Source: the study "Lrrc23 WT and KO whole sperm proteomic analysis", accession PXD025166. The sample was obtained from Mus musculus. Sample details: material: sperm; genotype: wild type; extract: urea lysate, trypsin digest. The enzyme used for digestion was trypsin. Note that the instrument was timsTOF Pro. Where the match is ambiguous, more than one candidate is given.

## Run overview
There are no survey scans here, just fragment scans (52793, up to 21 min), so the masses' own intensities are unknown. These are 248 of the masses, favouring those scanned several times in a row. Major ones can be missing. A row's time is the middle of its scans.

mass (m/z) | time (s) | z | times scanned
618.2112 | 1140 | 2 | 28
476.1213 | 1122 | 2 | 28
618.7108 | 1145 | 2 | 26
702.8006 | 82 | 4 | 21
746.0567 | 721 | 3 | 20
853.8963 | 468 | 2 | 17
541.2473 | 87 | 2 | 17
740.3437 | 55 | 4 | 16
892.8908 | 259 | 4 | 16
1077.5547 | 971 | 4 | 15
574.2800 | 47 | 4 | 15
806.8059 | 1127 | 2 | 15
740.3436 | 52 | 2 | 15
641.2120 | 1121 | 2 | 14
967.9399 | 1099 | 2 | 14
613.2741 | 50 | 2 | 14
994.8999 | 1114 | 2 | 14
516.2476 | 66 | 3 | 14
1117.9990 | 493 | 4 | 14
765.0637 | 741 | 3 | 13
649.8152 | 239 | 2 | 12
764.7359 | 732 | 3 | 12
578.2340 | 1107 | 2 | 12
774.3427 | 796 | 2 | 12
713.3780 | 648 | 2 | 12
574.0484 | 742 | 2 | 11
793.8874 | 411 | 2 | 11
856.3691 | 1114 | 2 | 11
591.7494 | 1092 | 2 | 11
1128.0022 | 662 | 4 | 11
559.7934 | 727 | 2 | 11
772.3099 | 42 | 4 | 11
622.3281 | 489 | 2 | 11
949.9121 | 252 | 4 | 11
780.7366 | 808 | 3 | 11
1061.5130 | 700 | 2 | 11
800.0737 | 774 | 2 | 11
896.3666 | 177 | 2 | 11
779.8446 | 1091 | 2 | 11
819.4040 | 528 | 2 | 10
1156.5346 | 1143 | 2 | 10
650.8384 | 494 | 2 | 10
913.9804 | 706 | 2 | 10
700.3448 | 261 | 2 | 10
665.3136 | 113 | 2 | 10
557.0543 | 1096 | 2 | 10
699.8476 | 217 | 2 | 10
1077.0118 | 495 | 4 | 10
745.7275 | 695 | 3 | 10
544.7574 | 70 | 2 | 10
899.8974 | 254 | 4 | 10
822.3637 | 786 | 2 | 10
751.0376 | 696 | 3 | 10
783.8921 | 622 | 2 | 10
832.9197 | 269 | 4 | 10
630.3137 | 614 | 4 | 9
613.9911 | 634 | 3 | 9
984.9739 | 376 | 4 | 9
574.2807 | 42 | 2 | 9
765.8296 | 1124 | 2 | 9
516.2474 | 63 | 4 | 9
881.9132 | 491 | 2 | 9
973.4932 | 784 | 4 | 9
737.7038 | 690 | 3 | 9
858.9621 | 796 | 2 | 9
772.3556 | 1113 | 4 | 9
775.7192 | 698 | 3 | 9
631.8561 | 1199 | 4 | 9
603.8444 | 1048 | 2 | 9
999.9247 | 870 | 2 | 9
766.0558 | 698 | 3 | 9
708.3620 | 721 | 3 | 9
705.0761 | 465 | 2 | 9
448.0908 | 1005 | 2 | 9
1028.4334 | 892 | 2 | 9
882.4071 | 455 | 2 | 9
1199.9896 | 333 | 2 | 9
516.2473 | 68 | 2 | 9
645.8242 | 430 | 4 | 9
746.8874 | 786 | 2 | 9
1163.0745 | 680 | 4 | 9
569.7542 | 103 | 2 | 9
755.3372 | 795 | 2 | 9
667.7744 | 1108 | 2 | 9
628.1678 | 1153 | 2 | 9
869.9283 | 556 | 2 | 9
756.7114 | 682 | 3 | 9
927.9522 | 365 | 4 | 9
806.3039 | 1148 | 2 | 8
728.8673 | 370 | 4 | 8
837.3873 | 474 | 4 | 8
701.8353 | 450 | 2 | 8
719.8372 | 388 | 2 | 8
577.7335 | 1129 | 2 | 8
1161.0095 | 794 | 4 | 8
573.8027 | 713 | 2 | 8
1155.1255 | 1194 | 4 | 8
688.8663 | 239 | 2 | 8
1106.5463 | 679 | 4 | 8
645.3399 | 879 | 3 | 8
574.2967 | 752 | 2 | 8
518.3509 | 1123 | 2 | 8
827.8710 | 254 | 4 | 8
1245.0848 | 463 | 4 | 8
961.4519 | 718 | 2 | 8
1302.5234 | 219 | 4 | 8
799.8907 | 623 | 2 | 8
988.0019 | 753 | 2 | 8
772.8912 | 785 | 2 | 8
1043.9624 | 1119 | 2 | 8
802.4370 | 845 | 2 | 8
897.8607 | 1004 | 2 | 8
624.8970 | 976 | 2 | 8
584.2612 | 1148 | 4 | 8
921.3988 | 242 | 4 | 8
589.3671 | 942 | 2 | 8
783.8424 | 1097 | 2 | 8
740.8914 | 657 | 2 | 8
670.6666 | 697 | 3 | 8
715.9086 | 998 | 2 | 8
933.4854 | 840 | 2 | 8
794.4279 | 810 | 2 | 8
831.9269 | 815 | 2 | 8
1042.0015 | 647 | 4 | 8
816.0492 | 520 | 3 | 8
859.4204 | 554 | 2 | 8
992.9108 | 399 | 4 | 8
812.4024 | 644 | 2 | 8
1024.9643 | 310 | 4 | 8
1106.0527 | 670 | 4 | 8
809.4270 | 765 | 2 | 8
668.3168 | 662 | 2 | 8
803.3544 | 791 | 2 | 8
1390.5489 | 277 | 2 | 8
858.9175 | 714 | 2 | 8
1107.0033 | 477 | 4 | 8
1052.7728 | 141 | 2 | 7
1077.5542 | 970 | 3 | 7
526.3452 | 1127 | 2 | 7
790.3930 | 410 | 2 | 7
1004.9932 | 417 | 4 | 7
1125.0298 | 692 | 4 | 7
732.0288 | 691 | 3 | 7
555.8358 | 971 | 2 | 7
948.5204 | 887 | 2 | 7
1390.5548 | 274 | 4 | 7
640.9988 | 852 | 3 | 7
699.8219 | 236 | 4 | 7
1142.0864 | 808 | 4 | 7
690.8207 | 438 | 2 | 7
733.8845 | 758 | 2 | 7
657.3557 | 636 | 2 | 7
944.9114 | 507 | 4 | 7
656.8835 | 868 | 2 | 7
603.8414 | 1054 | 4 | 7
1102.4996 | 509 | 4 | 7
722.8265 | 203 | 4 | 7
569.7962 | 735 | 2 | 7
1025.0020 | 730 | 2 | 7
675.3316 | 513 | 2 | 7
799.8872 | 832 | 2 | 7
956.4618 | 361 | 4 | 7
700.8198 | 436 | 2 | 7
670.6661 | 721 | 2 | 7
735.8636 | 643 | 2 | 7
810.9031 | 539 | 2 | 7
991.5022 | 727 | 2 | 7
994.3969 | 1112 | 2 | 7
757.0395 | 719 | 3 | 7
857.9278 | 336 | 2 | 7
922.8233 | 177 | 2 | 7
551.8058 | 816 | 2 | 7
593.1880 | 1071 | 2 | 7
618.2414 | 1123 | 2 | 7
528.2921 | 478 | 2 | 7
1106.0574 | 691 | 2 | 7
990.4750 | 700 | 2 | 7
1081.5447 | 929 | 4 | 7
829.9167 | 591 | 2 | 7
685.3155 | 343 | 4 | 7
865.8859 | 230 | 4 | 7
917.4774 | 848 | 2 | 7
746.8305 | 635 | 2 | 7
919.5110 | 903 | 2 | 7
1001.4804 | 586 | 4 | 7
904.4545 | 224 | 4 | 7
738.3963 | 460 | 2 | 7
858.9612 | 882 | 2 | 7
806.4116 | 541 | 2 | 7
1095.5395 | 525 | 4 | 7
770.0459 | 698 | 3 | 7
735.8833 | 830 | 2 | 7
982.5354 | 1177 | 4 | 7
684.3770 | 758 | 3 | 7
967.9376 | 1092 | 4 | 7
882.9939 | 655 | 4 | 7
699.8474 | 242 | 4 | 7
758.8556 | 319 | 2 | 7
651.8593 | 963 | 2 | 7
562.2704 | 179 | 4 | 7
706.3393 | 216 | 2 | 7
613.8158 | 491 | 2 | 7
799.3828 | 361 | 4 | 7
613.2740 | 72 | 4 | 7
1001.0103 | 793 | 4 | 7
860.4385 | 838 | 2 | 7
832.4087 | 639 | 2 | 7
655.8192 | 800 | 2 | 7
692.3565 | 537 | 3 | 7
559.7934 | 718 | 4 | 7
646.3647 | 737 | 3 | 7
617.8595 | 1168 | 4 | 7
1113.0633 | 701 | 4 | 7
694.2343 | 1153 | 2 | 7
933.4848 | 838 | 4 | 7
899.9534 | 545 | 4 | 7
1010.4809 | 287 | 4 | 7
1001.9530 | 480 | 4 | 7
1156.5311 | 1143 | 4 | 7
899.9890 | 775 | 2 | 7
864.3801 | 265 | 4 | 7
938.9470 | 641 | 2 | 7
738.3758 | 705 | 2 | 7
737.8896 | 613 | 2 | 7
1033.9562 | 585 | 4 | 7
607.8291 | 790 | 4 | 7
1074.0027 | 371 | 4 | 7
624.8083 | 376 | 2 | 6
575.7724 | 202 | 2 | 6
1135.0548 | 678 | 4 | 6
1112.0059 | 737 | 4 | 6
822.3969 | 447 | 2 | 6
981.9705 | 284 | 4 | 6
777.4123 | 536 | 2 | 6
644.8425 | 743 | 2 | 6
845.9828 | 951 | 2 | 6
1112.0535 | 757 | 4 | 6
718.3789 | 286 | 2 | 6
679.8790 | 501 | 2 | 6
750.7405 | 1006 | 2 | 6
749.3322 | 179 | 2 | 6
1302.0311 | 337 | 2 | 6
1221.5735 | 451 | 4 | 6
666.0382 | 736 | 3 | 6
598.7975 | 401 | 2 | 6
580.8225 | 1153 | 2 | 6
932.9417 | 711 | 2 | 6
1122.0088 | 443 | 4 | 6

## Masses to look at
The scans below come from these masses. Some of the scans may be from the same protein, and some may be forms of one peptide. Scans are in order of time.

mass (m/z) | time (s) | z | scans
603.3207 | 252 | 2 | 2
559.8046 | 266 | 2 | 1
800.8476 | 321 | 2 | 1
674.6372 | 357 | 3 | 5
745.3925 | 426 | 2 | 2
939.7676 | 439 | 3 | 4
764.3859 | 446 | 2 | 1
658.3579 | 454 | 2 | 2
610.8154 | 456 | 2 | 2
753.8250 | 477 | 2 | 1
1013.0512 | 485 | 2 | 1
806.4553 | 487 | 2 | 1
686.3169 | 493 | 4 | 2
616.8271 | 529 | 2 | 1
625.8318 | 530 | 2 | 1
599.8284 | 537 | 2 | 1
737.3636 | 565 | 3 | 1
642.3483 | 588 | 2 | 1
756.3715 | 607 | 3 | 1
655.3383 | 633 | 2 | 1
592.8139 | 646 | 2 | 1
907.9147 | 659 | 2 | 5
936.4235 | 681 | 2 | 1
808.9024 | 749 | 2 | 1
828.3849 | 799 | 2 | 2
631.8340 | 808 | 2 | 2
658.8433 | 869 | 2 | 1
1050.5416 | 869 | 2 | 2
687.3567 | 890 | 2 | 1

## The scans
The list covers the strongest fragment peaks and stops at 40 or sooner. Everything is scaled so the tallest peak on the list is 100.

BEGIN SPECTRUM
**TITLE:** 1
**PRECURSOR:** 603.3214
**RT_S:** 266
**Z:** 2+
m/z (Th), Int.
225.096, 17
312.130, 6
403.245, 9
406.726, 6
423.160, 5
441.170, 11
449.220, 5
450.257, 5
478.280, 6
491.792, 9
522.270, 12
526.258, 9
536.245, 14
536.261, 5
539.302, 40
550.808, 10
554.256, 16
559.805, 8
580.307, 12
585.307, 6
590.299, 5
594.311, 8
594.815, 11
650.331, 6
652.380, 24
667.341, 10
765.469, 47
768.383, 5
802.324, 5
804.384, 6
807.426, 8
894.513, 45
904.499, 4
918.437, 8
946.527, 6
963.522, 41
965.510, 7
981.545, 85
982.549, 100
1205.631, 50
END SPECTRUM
Peptide call: SHSELIHNLR - 99%
Protein: Protein-L-isoaspartate(D-aspartate) O-methyltransferase (Pcmt1, P23506)
What each peak is: b(2) = 225.096, b(3) = 312.130, b(4)-H2O = 423.160, b(4) = 441.170, y(4)-NH3 = 522.270, a(5) = 526.258, b(5)-H2O = 536.245, y(4) = 539.302, b(5) = 554.256, y(9)++ = 559.805, prec-H2O++ = 594.311, prec-H2O++ isotope = 594.815, y(5) = 652.380, b(6) = 667.341, y(6) = 765.469, y(7) = 894.513, b(8) = 918.437, y(8)-H2O = 963.522, y(8) = 981.545, y(8) isotope = 982.549, prec = 1205.631

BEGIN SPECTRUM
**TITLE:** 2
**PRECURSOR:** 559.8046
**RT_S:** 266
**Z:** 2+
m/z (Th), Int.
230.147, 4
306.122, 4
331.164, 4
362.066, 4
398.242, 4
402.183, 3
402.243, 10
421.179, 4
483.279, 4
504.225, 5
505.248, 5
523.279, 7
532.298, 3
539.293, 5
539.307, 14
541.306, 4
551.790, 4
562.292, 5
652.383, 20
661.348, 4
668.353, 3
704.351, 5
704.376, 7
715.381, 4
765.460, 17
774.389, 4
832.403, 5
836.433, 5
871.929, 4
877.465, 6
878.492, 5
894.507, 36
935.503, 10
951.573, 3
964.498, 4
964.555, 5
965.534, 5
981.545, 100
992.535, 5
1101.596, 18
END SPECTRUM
Against scan 1, the neutral mass is about 87.03 Da lighter. The peaks in common include scan 1's y(4), y(5), y(6), y(7) and y(8).
Peptide call: HSELIHNLR - 99%
Protein: Protein-L-isoaspartate(D-aspartate) O-methyltransferase (Pcmt1, P23506)
What each peak is: y(3) = 402.243, y(4) = 539.307, b(5)-H2O = 562.292, y(5) = 652.383, y(6) = 765.460, y(7)-NH3 = 877.465, y(7) = 894.507, y(8)-NH3 = 964.498, y(8) = 981.545

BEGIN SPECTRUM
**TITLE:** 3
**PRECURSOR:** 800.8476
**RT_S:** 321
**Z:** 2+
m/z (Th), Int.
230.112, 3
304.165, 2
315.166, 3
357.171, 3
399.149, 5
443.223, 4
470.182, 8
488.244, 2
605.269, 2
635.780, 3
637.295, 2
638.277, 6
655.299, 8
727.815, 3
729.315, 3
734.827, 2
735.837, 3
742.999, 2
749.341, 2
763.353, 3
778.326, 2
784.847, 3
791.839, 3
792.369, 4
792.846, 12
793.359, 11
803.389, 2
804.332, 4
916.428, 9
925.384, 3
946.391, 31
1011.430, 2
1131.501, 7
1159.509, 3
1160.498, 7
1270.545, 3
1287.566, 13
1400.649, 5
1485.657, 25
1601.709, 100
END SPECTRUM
Peptide call: DPDAAK[Carbamidomethyl]PEDWDER - 90%
Protein: Calreticulin (Calr, P14211)
What each peak is: y(2) = 304.165, b(4) = 399.149, internal-DAAK[Carbamidomethyl] = 443.223, b(5) = 470.182, y(4) = 605.269, y(10)++ = 637.295, b(6)-NH3 = 638.277, b(6) = 655.299, y(12)-NH3++ = 734.827, prec-H2O++ = 791.839, y(7) = 946.391, y(8) = 1131.501, y(12) = 1485.657

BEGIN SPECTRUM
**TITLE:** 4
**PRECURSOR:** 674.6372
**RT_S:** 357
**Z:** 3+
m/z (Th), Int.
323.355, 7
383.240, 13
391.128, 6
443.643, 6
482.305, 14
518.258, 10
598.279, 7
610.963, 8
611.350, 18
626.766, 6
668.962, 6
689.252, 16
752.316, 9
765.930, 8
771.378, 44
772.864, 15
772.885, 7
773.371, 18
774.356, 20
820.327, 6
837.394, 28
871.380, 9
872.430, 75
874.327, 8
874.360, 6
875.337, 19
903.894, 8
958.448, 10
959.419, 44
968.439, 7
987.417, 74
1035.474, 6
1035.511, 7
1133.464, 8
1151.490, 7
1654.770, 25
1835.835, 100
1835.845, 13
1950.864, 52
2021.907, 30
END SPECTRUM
Peptide call: [Carbamidomethyl]-ADYESHNLYTC[Carbamidomethyl]EVVHK - 45% or ADYESH[Carbamidomethyl]NLYTC[Carbamidomethyl]EVVHK - 15% or ADYE[Carbamidomethyl]SHNLYTC[Carbamidomethyl]EVVHK - 10% or AD[Carbamidomethyl]YESHNLYTC[Carbamidomethyl]EVVHK - 5%
What each peak is under the best match: y(3) = 383.240, internal-TC[Carbamidomethyl]E = 391.128, y(4) = 482.305, y(8)++ = 518.258, y(5) = 611.350, prec-NH3+++ = 668.962, y(6) = 771.378, b(13)++ = 820.327, y(7) = 872.430, b(7) = 874.327, a(8) = 959.419, b(8) = 987.417, y(8) = 1035.511, b(9)-NH3 = 1133.464, prec = 2021.907

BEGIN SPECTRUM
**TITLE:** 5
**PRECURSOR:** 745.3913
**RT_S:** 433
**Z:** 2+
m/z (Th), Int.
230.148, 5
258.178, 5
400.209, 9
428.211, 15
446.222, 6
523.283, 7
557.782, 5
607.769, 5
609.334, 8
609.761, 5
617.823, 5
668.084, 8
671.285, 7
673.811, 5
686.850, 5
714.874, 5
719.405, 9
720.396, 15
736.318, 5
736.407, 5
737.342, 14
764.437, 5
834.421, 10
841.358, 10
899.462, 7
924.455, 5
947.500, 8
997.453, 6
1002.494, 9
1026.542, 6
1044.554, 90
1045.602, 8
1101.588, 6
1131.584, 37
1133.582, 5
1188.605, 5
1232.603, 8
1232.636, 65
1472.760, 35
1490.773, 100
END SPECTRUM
Peptide call: [Carbamidomethyl]-SLTSPLDDTEVKK - 65%
Protein: Vesicle-associated membrane protein-associated protein B (Vapb, Q9QY76), if the peptide is right
What each peak is: a(2) = 230.148, y(2)-NH3 = 258.178, b(4)-H2O = 428.211, b(4) = 446.222, y(10)-NH3++ = 557.782, internal-PLDDTE = 671.285, y(7) = 834.421, y(8) = 947.500, y(9)-H2O = 1026.542, y(9) = 1044.554, y(10) = 1131.584, y(11) = 1232.636

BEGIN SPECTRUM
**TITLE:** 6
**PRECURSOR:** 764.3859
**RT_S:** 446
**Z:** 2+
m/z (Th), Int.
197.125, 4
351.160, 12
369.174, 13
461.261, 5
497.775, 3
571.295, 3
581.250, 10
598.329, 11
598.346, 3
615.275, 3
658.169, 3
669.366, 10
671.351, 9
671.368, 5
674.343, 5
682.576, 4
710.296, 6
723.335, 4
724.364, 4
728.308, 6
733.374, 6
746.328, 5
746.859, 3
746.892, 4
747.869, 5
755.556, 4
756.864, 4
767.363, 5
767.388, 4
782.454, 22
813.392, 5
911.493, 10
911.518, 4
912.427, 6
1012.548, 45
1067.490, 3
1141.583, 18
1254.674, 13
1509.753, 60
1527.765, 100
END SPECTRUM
Peptide call: [Carbamidomethyl]-ESLETEIAHSQVK - 70% or E[Carbamidomethyl]SLETEIAHSQVK - 15%
Protein: Intraflagellar transport protein 74 homolog (Ift74, Q8BKE9)
What each peak is under the best match: b(3)-H2O = 369.174, y(9)-H2O++ = 497.775, y(10)++ = 571.295, y(5) = 598.329, y(6) = 669.366, y(12)++ = 671.351, b(6)-H2O = 728.308, b(6) = 746.328, y(7) = 782.454, y(8) = 911.493, b(8)-H2O = 912.427, y(9) = 1012.548, b(9) = 1067.490, y(10) = 1141.583, y(11) = 1254.674, prec = 1527.765

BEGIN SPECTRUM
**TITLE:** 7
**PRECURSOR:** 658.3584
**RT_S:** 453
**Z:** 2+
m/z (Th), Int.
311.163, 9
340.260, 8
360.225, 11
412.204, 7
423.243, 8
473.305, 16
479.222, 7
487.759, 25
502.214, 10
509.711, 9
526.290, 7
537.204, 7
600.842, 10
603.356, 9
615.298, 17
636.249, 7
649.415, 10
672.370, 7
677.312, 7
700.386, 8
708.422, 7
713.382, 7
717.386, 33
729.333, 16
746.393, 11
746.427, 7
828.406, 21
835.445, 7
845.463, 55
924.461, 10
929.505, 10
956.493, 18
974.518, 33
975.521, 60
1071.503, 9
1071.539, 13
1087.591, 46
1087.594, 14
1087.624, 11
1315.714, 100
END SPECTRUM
Peptide call: DIIEKDELNVK - 99%
Protein: Kelch-like protein 10 (Klhl10, Q9D5V2)
What each peak is: y(3) = 360.225, y(7)++ = 423.243, y(4) = 473.305, y(8)++ = 487.759, internal-EKDE = 502.214, y(10)++ = 600.842, y(6) = 717.386, y(7) = 845.463, b(8) = 956.493, y(8) = 974.518, y(9) = 1087.594, prec = 1315.714

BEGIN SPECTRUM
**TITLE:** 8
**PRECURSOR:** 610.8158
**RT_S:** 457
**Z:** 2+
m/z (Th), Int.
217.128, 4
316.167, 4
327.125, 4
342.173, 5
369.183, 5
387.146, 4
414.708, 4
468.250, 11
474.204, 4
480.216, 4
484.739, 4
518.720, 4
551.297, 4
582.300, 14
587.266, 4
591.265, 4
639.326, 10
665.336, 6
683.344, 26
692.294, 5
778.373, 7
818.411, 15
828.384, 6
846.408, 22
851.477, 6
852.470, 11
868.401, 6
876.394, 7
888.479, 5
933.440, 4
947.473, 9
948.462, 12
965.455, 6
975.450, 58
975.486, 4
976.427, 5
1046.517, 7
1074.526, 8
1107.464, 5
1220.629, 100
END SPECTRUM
Peptide call: VRPDNTYEVK - 98%
Protein: Calreticulin (Calr, P14211)
What each peak is: b(6)++ = 342.173, b(7)-H2O++ = 414.708, b(4) = 468.250, b(5) = 582.300, y(5) = 639.326, b(6)-H2O = 665.336, b(6) = 683.344, a(7) = 818.411, b(7)-H2O = 828.384, b(7) = 846.408, y(7) = 868.401, y(8) = 965.455, b(8) = 975.450, a(9) = 1046.517, b(9) = 1074.526, prec = 1220.629

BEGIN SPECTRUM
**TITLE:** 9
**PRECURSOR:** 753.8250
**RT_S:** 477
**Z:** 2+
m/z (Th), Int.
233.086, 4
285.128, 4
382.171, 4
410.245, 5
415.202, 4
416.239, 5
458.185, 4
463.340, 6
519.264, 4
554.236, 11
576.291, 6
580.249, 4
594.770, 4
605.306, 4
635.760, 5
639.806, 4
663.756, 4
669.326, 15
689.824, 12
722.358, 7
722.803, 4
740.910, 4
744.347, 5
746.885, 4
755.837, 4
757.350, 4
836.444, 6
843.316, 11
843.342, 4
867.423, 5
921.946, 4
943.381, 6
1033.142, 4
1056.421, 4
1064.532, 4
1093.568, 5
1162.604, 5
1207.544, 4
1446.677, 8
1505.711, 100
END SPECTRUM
Peptide call: TTTFNVEC[Carbamidomethyl]YDEK - 65%
Protein: Kelch-like protein 10 (Klhl10, Q9D5V2), if the peptide is right
What each peak is: y(4) = 554.236, y(6) = 843.316, y(8) = 1056.421

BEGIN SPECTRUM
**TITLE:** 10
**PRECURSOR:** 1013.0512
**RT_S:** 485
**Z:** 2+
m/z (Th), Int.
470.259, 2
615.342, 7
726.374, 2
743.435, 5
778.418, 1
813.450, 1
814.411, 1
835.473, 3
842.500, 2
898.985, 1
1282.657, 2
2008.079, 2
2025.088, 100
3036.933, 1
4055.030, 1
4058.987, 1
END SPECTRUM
Peptide call: no reliable match

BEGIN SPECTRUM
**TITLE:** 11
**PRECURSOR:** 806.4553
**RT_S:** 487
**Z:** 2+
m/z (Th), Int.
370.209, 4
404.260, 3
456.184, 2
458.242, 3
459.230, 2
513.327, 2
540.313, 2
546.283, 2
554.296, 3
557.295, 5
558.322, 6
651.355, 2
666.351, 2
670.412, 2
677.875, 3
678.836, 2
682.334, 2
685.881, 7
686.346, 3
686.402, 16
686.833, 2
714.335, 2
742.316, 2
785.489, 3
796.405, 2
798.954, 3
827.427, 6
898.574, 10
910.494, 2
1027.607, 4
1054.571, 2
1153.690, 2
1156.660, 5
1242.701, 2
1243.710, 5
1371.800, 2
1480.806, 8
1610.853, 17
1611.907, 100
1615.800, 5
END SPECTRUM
Peptide call: LQQSGAELVKPGASVK - 90%
Protein: Igh protein (Igh, Q58E61)
What each peak is: b(3) = 370.209, y(6)-H2O = 540.313, y(6) = 558.322, y(14)++ = 685.881, a(7) = 686.346, b(7) = 714.335, y(8) = 785.489, b(8) = 827.427, y(9) = 898.574, y(10) = 1027.607, b(10) = 1054.571, y(13) = 1242.701, y(15)-H2O = 1480.806, prec = 1611.907

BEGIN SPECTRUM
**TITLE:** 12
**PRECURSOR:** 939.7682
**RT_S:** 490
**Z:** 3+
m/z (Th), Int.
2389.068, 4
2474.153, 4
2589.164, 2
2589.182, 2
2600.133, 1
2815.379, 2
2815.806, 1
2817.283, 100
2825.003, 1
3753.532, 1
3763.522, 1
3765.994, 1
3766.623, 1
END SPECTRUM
Peptide call: unidentified

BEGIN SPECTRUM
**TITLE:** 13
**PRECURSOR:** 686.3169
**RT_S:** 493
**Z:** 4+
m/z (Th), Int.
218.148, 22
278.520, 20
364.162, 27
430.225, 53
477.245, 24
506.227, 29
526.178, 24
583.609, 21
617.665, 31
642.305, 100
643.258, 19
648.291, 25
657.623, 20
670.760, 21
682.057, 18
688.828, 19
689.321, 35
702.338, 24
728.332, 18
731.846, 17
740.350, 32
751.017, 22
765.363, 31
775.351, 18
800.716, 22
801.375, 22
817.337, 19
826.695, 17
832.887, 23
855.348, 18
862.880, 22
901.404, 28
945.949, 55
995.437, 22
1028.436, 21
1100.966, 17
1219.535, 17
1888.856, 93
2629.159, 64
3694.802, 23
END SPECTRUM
Peptide call: none found

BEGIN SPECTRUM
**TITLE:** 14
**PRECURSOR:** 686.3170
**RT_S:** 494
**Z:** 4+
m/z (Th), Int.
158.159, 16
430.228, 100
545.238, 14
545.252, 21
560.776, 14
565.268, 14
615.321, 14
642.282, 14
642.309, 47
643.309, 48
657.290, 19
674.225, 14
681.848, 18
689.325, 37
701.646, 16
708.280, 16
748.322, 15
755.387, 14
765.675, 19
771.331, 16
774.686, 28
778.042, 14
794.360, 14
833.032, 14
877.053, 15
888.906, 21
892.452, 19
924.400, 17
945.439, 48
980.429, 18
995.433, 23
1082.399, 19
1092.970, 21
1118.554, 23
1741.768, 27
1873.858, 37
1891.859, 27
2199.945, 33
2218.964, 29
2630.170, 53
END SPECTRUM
Peptide call: IDDPT[Dehydrated]DSKPEDWDKPEHIPDPDAK - 10% or IDDPTDS[Dehydrated]KPEDWDKPEHIPDPDAK - 5% or ID[Dehydrated]DPTDSKPEDWDKPEHIPDPDAK - 5% or IDD[Dehydrated]PTDSKPEDWDKPEHIPDPDAK - 5%
Protein: Calreticulin (Calr, P14211), if the peptide is right
What each peak is under the best match: y(4) = 430.228, internal-DWDK = 545.238, y(5) = 545.252, y(11)-NH3++ = 615.321, y(6) = 642.309, internal-PEHIPD = 689.325, b(7)-H2O = 708.280, y(7) = 755.387, internal-PEDWDK = 771.331, y(23)+++ = 877.053, y(8) = 892.452, y(10) = 1118.554

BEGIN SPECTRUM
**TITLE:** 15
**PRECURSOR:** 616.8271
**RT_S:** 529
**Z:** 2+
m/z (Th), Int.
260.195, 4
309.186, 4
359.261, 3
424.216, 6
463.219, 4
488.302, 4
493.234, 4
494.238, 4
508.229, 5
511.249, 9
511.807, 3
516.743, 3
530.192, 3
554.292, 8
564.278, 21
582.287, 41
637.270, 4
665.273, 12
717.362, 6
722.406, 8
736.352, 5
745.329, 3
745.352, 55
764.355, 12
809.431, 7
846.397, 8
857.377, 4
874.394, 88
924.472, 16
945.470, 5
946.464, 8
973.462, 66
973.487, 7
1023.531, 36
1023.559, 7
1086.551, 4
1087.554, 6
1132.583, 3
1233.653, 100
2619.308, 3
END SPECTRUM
Peptide call: none found

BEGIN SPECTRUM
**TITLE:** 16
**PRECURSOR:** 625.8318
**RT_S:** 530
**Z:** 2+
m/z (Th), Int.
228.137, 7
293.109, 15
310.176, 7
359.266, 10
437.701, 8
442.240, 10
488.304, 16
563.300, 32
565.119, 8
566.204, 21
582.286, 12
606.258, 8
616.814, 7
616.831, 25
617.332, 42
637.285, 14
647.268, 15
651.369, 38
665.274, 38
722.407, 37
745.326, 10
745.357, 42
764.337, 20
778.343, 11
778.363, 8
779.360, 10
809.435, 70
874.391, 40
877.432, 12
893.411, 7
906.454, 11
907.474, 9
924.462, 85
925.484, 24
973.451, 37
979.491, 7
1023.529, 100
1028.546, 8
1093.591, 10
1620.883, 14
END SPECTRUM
Peptide call: QVVDSAYEVIK - 99%
Protein: L-lactate dehydrogenase A chain (Ldha, P06151)
What each peak is: b(2) = 228.137, b(3)-NH3 = 310.176, y(3) = 359.266, y(4) = 488.304, b(6)-H2O = 582.286, prec-H2O++ = 616.831, y(5) = 651.369, y(6) = 722.407, b(7)-H2O = 745.357, y(7) = 809.435, b(8)-H2O = 874.391, y(8)-H2O = 906.454, y(8) = 924.462, b(9)-H2O = 973.451, y(9) = 1023.529

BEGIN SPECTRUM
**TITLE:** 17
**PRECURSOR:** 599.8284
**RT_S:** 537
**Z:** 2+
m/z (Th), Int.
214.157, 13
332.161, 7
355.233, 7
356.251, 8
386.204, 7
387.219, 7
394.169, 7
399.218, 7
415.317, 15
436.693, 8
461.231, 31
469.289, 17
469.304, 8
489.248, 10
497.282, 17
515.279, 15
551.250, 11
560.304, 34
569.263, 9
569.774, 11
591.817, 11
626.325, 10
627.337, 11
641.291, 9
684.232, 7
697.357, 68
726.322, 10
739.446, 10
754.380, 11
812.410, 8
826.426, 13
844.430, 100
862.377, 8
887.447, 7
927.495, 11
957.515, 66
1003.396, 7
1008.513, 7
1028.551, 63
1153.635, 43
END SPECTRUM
Peptide call: [Carbamidomethyl]-LALFHVEQGK - 90%
Protein: Isoaspartyl peptidase/L-asparaginase (Asrgl1, Q8C0M9)
What each peak is: a(2) = 214.157, b(3) = 355.233, y(4) = 461.231, y(5) = 560.304, y(6) = 697.357, y(7)-H2O = 826.426, y(7) = 844.430, y(8) = 957.515, y(9) = 1028.551

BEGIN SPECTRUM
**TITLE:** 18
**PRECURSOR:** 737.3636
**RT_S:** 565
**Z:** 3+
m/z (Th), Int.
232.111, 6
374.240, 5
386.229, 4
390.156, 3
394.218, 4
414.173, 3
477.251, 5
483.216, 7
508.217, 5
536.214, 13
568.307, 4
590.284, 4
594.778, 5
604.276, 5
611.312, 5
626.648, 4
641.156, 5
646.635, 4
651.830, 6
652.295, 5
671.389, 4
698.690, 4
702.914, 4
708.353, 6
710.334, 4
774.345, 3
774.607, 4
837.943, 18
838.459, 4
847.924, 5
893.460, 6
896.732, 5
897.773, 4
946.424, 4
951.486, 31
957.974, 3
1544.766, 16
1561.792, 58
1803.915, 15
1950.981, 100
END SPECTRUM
Peptide call: C[Carbamidomethyl]VFELPAENAKPHDVEINK - 90%
Protein: Vesicle-associated membrane protein-associated protein B (Vapb, Q9QY76)
What each peak is: a(2) = 232.111, y(3) = 374.240, internal-PAENA = 483.216, a(4) = 508.217, b(4) = 536.214, internal-PAENAK = 611.312, y(15)++ = 837.943, y(16)-H2O++ = 893.460, b(8) = 946.424, y(8) = 951.486, y(14)-NH3 = 1544.766, y(14) = 1561.792, y(16) = 1803.915, y(17) = 1950.981

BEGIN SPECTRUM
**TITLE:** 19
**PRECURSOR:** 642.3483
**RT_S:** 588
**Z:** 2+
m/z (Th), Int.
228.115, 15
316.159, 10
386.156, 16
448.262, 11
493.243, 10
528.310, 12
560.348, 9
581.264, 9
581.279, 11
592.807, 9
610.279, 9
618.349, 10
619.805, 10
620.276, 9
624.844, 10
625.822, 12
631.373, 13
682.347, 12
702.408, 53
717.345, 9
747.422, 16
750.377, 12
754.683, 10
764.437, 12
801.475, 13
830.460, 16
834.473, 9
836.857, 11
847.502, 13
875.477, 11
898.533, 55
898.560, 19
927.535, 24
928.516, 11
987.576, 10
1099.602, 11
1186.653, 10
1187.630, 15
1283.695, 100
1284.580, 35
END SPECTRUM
Peptide call: PSNSPVAALAATGK - 99%
Protein: Vesicle-associated membrane protein-associated protein B (Vapb, Q9QY76)
What each peak is: y(6) = 560.348, y(7) = 631.373, y(8) = 702.408, y(9) = 801.475, y(10) = 898.533, y(12) = 1099.602, y(13) = 1186.653, prec = 1283.695

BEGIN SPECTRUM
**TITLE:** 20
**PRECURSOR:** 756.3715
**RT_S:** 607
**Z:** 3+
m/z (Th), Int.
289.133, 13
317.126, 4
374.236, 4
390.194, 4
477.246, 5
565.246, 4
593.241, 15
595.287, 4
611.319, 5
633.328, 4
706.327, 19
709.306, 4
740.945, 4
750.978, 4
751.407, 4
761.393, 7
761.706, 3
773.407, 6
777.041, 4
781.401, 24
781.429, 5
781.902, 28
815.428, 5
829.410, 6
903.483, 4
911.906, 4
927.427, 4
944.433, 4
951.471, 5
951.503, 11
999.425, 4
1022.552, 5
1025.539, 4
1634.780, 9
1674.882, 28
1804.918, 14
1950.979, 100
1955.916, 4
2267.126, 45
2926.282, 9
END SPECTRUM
Peptide call: [Carbamidomethyl]-C[Carbamidomethyl]VFELPAENAKPHDVEINK - 40%
Protein: Vesicle-associated membrane protein-associated protein B (Vapb, Q9QY76), if the peptide is right
What each peak is: a(2) = 289.133, b(2) = 317.126, y(3) = 374.236, a(4) = 565.246, b(4) = 593.241, internal-PAENAK = 611.319, b(5) = 706.327, y(14)++ = 781.401, y(14)++ isotope = 781.902, y(8) = 951.503, y(18)++ = 1025.539, y(15) = 1674.882, y(17) = 1950.979, prec = 2267.126

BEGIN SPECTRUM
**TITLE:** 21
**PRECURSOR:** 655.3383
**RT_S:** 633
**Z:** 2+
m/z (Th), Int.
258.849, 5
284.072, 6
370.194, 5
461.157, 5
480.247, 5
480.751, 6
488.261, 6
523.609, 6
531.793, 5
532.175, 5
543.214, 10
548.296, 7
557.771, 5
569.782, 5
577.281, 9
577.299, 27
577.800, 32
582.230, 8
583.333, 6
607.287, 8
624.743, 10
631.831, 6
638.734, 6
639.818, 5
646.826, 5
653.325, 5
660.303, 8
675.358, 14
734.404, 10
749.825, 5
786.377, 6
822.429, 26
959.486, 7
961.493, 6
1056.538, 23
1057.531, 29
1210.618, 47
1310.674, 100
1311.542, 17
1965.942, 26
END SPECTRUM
Peptide call: VGPPHFQVIC[Carbamidomethyl]R - 90%
Protein: Cytoplasmic FMR1-interacting protein 1 (Cyfip1, Q7TMB8)
What each peak is: y(7)++ = 480.247, y(7)++ isotope = 480.751, b(5) = 488.261, y(9)++ = 577.299, y(9)++ isotope = 577.800, prec-NH3++ = 646.826, y(5) = 675.358, y(6) = 822.429, y(7) = 959.486, y(8) = 1056.538, y(10) = 1210.618

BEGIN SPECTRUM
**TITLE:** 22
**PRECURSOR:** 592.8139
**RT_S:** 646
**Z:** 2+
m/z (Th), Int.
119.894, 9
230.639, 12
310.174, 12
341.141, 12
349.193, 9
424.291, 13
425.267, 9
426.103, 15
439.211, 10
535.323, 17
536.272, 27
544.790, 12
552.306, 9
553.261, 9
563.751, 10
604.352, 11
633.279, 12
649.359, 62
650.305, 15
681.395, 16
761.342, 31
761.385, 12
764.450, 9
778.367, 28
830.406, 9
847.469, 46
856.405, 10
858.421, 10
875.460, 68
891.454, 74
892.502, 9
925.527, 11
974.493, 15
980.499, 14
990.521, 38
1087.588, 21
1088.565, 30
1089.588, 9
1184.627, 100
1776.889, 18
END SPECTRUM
Peptide call: PPVIQNPEYK - 99%
Protein: Calreticulin (Calr, P14211)
What each peak is: y(2) = 310.174, internal-NPE = 341.141, y(3) = 439.211, b(5) = 535.323, y(4) = 536.272, y(5)-NH3 = 633.279, b(6) = 649.359, y(5) = 650.305, y(6)-NH3 = 761.342, y(6) = 778.367, a(8) = 847.469, b(8)-NH3 = 858.421, b(8) = 875.460, y(7) = 891.454, y(8) = 990.521, y(9) = 1087.588, prec = 1184.627

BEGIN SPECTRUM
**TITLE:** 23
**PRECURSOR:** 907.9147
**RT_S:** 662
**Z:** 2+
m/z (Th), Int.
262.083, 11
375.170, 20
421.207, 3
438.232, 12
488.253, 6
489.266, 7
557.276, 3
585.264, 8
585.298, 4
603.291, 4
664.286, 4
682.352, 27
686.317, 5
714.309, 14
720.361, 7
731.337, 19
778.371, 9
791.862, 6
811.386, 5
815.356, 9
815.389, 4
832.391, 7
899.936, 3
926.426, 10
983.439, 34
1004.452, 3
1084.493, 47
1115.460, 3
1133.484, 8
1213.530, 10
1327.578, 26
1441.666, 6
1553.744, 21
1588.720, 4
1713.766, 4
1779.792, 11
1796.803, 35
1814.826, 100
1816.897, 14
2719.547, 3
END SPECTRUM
Peptide call: TC[Carbamidomethyl]LLNETGDEPFQYK - 99%
Protein: Glutamine synthetase (Glul, P15105)
What each peak is: b(2) = 262.083, b(3) = 375.170, y(3)-NH3 = 421.207, y(3) = 438.232, b(4) = 488.253, b(5)-NH3 = 585.264, y(4) = 585.298, y(11)++ = 664.286, y(5) = 682.352, b(6)-NH3 = 714.309, b(6) = 731.337, y(6) = 811.386, b(7)-NH3 = 815.356, b(7) = 832.391, y(7) = 926.426, y(8) = 983.439, b(9) = 1004.452, y(9) = 1084.493, b(10)-H2O = 1115.460, b(10) = 1133.484, y(10) = 1213.530, y(11) = 1327.578, y(13) = 1553.744, y(14) = 1713.766, prec = 1814.826

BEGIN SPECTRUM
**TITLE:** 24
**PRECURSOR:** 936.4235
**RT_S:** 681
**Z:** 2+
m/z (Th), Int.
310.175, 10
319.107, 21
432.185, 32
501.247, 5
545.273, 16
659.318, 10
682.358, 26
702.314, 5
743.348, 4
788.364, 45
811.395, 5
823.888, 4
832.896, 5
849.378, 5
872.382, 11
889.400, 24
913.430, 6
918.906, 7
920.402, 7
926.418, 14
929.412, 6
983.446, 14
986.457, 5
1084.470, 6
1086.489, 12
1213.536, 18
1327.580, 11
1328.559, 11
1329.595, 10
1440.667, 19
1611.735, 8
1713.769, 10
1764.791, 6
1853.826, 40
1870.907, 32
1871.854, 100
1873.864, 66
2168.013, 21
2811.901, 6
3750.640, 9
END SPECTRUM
Compared with scan 23, the neutral mass is about 57.02 Da heavier. The peaks in common include scan 23's y(5), y(6), y(7), y(8), y(10), y(11) and y(14). Moved by the same mass: that scan's b(2) to 319.107, b(3) to 432.185, b(4) to 545.273, b(6) to 788.364, b(7) to 889.400.
Peptide call: [Carbamidomethyl]-TC[Carbamidomethyl]LLNETGDEPFQYK - 90%
Protein: Glutamine synthetase (Glul, P15105)
What each peak is: y(2) = 310.175, b(2) = 319.107, b(3) = 432.185, internal-C[Carbamidomethyl]LLN = 501.247, b(4) = 545.273, b(5) = 659.318, y(5) = 682.358, b(6) = 788.364, y(6) = 811.395, b(7)-NH3 = 872.382, b(7) = 889.400, y(7) = 926.418, b(8)-NH3 = 929.412, y(8) = 983.446, y(10) = 1213.536, y(11) = 1327.580, y(12) = 1440.667, y(14) = 1713.769, prec = 1871.854

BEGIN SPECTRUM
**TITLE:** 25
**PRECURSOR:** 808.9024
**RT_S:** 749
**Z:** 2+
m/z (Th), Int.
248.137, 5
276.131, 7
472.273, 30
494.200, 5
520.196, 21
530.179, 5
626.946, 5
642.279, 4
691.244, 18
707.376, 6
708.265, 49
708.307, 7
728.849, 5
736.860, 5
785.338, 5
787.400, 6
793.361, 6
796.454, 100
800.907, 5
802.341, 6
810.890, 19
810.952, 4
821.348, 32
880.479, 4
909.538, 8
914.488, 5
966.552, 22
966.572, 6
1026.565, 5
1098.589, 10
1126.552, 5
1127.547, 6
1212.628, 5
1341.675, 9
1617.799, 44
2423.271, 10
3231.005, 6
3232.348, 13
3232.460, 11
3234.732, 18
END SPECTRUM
Peptide call: [Carbamidomethyl]-FAEDMGIPQVPVEK - 75%
Protein: Isoaspartyl peptidase/L-asparaginase (Asrgl1, Q8C0M9), if the peptide is right
What each peak is: a(2) = 248.137, b(2) = 276.131, y(4) = 472.273, b(4) = 520.196, b(6) = 708.265, y(7) = 796.454, b(7) = 821.348, y(8) = 909.538, y(9) = 966.572, y(11) = 1212.628

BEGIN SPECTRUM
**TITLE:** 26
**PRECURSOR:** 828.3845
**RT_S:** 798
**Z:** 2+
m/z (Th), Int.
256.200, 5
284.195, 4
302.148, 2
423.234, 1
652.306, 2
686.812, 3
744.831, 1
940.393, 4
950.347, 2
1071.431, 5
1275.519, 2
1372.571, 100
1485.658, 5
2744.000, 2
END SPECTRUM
Peptide call: [Carbamidomethyl]-IIPGFMC[Carbamidomethyl]QGGDFTR - 90%
Protein: Peptidyl-prolyl cis-trans isomerase A (Ppia, P17742)
What each peak is: a(2) = 256.200, b(2) = 284.195, internal-PGF = 302.148, y(3) = 423.234, y(6) = 652.306, y(8) = 940.393, y(9) = 1071.431, y(11) = 1275.519, y(12) = 1372.571, y(13) = 1485.658

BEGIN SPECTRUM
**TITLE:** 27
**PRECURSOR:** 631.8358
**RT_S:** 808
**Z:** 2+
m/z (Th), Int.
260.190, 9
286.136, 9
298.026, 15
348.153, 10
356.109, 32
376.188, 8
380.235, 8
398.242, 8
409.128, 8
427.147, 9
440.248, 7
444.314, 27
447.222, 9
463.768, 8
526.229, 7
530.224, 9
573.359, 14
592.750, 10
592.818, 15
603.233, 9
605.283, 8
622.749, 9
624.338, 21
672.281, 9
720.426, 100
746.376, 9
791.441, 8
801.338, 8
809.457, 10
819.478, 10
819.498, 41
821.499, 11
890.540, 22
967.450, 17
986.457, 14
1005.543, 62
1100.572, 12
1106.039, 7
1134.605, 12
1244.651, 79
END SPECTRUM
Peptide call: QEDAVFEAILK - 99%
Protein: Kelch-like protein 10 (Klhl10, Q9D5V2)
What each peak is: internal-FEA = 348.153, b(3)-NH3 = 356.109, internal-VFE = 376.188, b(4)-NH3 = 427.147, y(4) = 444.314, internal-AVFE = 447.222, y(5) = 573.359, y(6) = 720.426, b(7)-H2O = 801.338, y(7) = 819.498, y(8) = 890.540, b(9)-NH3 = 986.457, y(9) = 1005.543, y(10) = 1134.605

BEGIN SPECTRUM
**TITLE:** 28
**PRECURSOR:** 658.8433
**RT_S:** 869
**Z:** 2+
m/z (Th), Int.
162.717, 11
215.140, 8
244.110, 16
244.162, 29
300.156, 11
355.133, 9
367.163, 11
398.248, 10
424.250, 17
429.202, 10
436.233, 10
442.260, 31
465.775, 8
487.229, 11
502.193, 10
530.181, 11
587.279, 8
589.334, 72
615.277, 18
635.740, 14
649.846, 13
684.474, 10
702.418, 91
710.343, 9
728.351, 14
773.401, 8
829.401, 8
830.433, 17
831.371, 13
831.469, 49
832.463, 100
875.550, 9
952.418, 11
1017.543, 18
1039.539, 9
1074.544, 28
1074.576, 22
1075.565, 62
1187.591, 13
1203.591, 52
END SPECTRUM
Peptide call: LEGWELFPTPK - 99%
Protein: NADH dehydrogenase [ubiquinone] 1 alpha subcomplex subunit 11 (Ndufa11, Q9D8B4)
What each peak is: a(2) = 215.140, internal-GW = 244.110, y(2) = 244.162, b(3) = 300.156, y(4)-H2O = 424.250, y(4) = 442.260, internal-EGWE = 502.193, a(5) = 587.279, y(5) = 589.334, b(5) = 615.277, prec-H2O++ = 649.846, y(6) = 702.418, b(6)-H2O = 710.343, b(6) = 728.351, y(7) = 831.469, y(8) = 1017.543, y(9) = 1074.576, y(10) = 1203.591

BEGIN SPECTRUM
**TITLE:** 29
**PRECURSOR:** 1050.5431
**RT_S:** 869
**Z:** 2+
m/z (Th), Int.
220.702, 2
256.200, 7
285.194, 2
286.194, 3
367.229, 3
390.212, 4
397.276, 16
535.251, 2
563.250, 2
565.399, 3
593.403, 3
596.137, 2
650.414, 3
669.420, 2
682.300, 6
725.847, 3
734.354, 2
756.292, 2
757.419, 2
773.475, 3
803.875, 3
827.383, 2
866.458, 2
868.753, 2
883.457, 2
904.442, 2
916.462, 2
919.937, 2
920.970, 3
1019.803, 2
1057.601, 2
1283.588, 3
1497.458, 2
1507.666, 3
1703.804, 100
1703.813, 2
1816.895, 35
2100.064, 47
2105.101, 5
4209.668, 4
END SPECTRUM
Peptide call: [Carbamidomethyl]-LILPVGPAGGNQMLEQYDK - 40%
Protein: Protein-L-isoaspartate(D-aspartate) O-methyltransferase (Pcmt1, P23506), if the peptide is right
What each peak is: a(2) = 256.200, b(3) = 397.276, y(4)-H2O = 535.251, b(5) = 593.403, b(6) = 650.414, y(5) = 682.300, y(13)++ = 725.847, y(15)++ = 803.875, y(14) = 1507.666, y(16) = 1703.804, y(17) = 1816.895, prec = 2100.064

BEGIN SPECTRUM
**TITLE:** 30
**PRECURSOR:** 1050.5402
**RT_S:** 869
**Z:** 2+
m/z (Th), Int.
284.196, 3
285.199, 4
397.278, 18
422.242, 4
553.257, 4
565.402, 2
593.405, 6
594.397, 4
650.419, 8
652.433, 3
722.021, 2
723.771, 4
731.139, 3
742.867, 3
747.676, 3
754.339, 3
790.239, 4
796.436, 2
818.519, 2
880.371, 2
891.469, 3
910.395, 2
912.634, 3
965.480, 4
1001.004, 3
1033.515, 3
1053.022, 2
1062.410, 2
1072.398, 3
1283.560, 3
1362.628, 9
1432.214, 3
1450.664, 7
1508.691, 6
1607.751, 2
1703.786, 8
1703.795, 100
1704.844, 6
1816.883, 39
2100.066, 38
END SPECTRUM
Peptide call: [Carbamidomethyl]-LILPVGPAGGNQMLEQYDK - 40%
Protein: Protein-L-isoaspartate(D-aspartate) O-methyltransferase (Pcmt1, P23506), if the peptide is right
What each peak is: b(2) = 284.196, b(3) = 397.278, y(4) = 553.257, a(5) = 565.402, b(5) = 593.405, b(6) = 650.419, y(14)++ = 754.339, b(8) = 818.519, y(18)++ = 965.480, y(13) = 1450.664, y(16) = 1703.795, y(17) = 1816.883, prec = 2100.066

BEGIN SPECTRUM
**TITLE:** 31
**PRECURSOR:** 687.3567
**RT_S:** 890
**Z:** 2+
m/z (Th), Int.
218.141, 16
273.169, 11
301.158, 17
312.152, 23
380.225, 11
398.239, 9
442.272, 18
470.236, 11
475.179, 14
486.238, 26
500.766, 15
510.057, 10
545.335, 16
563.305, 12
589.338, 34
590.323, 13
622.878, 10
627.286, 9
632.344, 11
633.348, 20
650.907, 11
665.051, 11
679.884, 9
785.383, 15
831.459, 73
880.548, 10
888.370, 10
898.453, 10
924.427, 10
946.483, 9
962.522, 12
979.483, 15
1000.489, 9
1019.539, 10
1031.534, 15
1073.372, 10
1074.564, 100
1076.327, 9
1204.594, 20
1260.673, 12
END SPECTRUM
Peptide call: [Carbamidomethyl]-LEGWELFPTPK - 30% or LE[Carbamidomethyl]GWELFPTPK - 5%
Protein: NADH dehydrogenase [ubiquinone] 1 alpha subcomplex subunit 11 (Ndufa11, Q9D8B4), if the peptide is right
What each peak is under the best match: y(4) = 442.272, internal-GWEL = 486.238, y(8)-NH3++ = 500.766, y(5) = 589.338, b(6) = 785.383, y(7) = 831.459, y(9) = 1074.564

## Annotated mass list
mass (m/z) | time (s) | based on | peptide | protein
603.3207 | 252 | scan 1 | SHSELIHNLR | Pcmt1
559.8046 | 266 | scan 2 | HSELIHNLR | Pcmt1
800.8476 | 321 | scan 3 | DPDAAK[Carbamidomethyl]PEDWDER | Calr
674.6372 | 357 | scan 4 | [Carbamidomethyl]-ADYESHNLYTC[Carbamidomethyl]EVVHK (only a guess) | -
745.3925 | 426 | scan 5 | [Carbamidomethyl]-SLTSPLDDTEVKK (uncertain) | Vapb, if the peptide is right
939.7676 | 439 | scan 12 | unknown | -
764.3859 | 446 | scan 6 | [Carbamidomethyl]-ESLETEIAHSQVK (site uncertain) | Ift74
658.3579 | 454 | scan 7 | DIIEKDELNVK | Klhl10
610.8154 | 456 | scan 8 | VRPDNTYEVK | Calr
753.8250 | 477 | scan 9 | TTTFNVEC[Carbamidomethyl]YDEK (uncertain) | Klhl10, if the peptide is right
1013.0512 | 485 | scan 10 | unknown | -
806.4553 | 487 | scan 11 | LQQSGAELVKPGASVK | Igh
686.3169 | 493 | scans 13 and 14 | IDDPT[Dehydrated]DSKPEDWDKPEHIPDPDAK (only a guess) | Calr, if the peptide is right
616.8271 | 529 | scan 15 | unknown | -
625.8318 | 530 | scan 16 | QVVDSAYEVIK | Ldha
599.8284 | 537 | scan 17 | [Carbamidomethyl]-LALFHVEQGK | Asrgl1
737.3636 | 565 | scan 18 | C[Carbamidomethyl]VFELPAENAKPHDVEINK | Vapb
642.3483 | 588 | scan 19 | PSNSPVAALAATGK | Vapb
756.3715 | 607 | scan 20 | [Carbamidomethyl]-C[Carbamidomethyl]VFELPAENAKPHDVEINK (only a guess) | Vapb, if the peptide is right
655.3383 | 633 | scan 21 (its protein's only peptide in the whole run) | VGPPHFQVIC[Carbamidomethyl]R | Cyfip1 (rests on one peptide)
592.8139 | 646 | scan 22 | PPVIQNPEYK | Calr
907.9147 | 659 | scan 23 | TC[Carbamidomethyl]LLNETGDEPFQYK | Glul
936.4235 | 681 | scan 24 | [Carbamidomethyl]-TC[Carbamidomethyl]LLNETGDEPFQYK | Glul
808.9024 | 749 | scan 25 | [Carbamidomethyl]-FAEDMGIPQVPVEK (uncertain) | Asrgl1, if the peptide is right
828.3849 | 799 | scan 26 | [Carbamidomethyl]-IIPGFMC[Carbamidomethyl]QGGDFTR | Ppia
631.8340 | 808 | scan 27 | QEDAVFEAILK | Klhl10
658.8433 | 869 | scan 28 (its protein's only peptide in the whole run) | LEGWELFPTPK | Ndufa11 (rests on one peptide)
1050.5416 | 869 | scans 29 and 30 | [Carbamidomethyl]-LILPVGPAGGNQMLEQYDK (only a guess) | Pcmt1, if the peptide is right
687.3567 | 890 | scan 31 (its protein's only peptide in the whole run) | [Carbamidomethyl]-LEGWELFPTPK (only a guess) | Ndufa11, if the peptide is right (rests on one peptide)

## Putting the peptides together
- Scans 1 and 2: 2 peptides of Protein-L-isoaspartate(D-aspartate) O-methyltransferase (Pcmt1, P23506). These scans cover residues 9-18 of its 227 residues. Scans 29 and 30 may belong here too.
- Scans 3, 8 and 22: 3 peptides of Calreticulin (Calr, P14211). These scans cover residues 176-185, 210-222 and 263-272 of its 416 residues. Scan 14 may belong here too.
- Scans 7 and 27: 2 peptides of Kelch-like protein 10 (Klhl10, Q9D5V2). These scans cover residues 188-209 of its 608 residues. Scan 9 may belong here too.
- Scans 18 and 19: 2 peptides of Vesicle-associated membrane protein-associated protein B (Vapb, Q9QY76). These scans cover residues 121-139 and 203-216 of its 243 residues. Scans 5 and 20 may belong here too.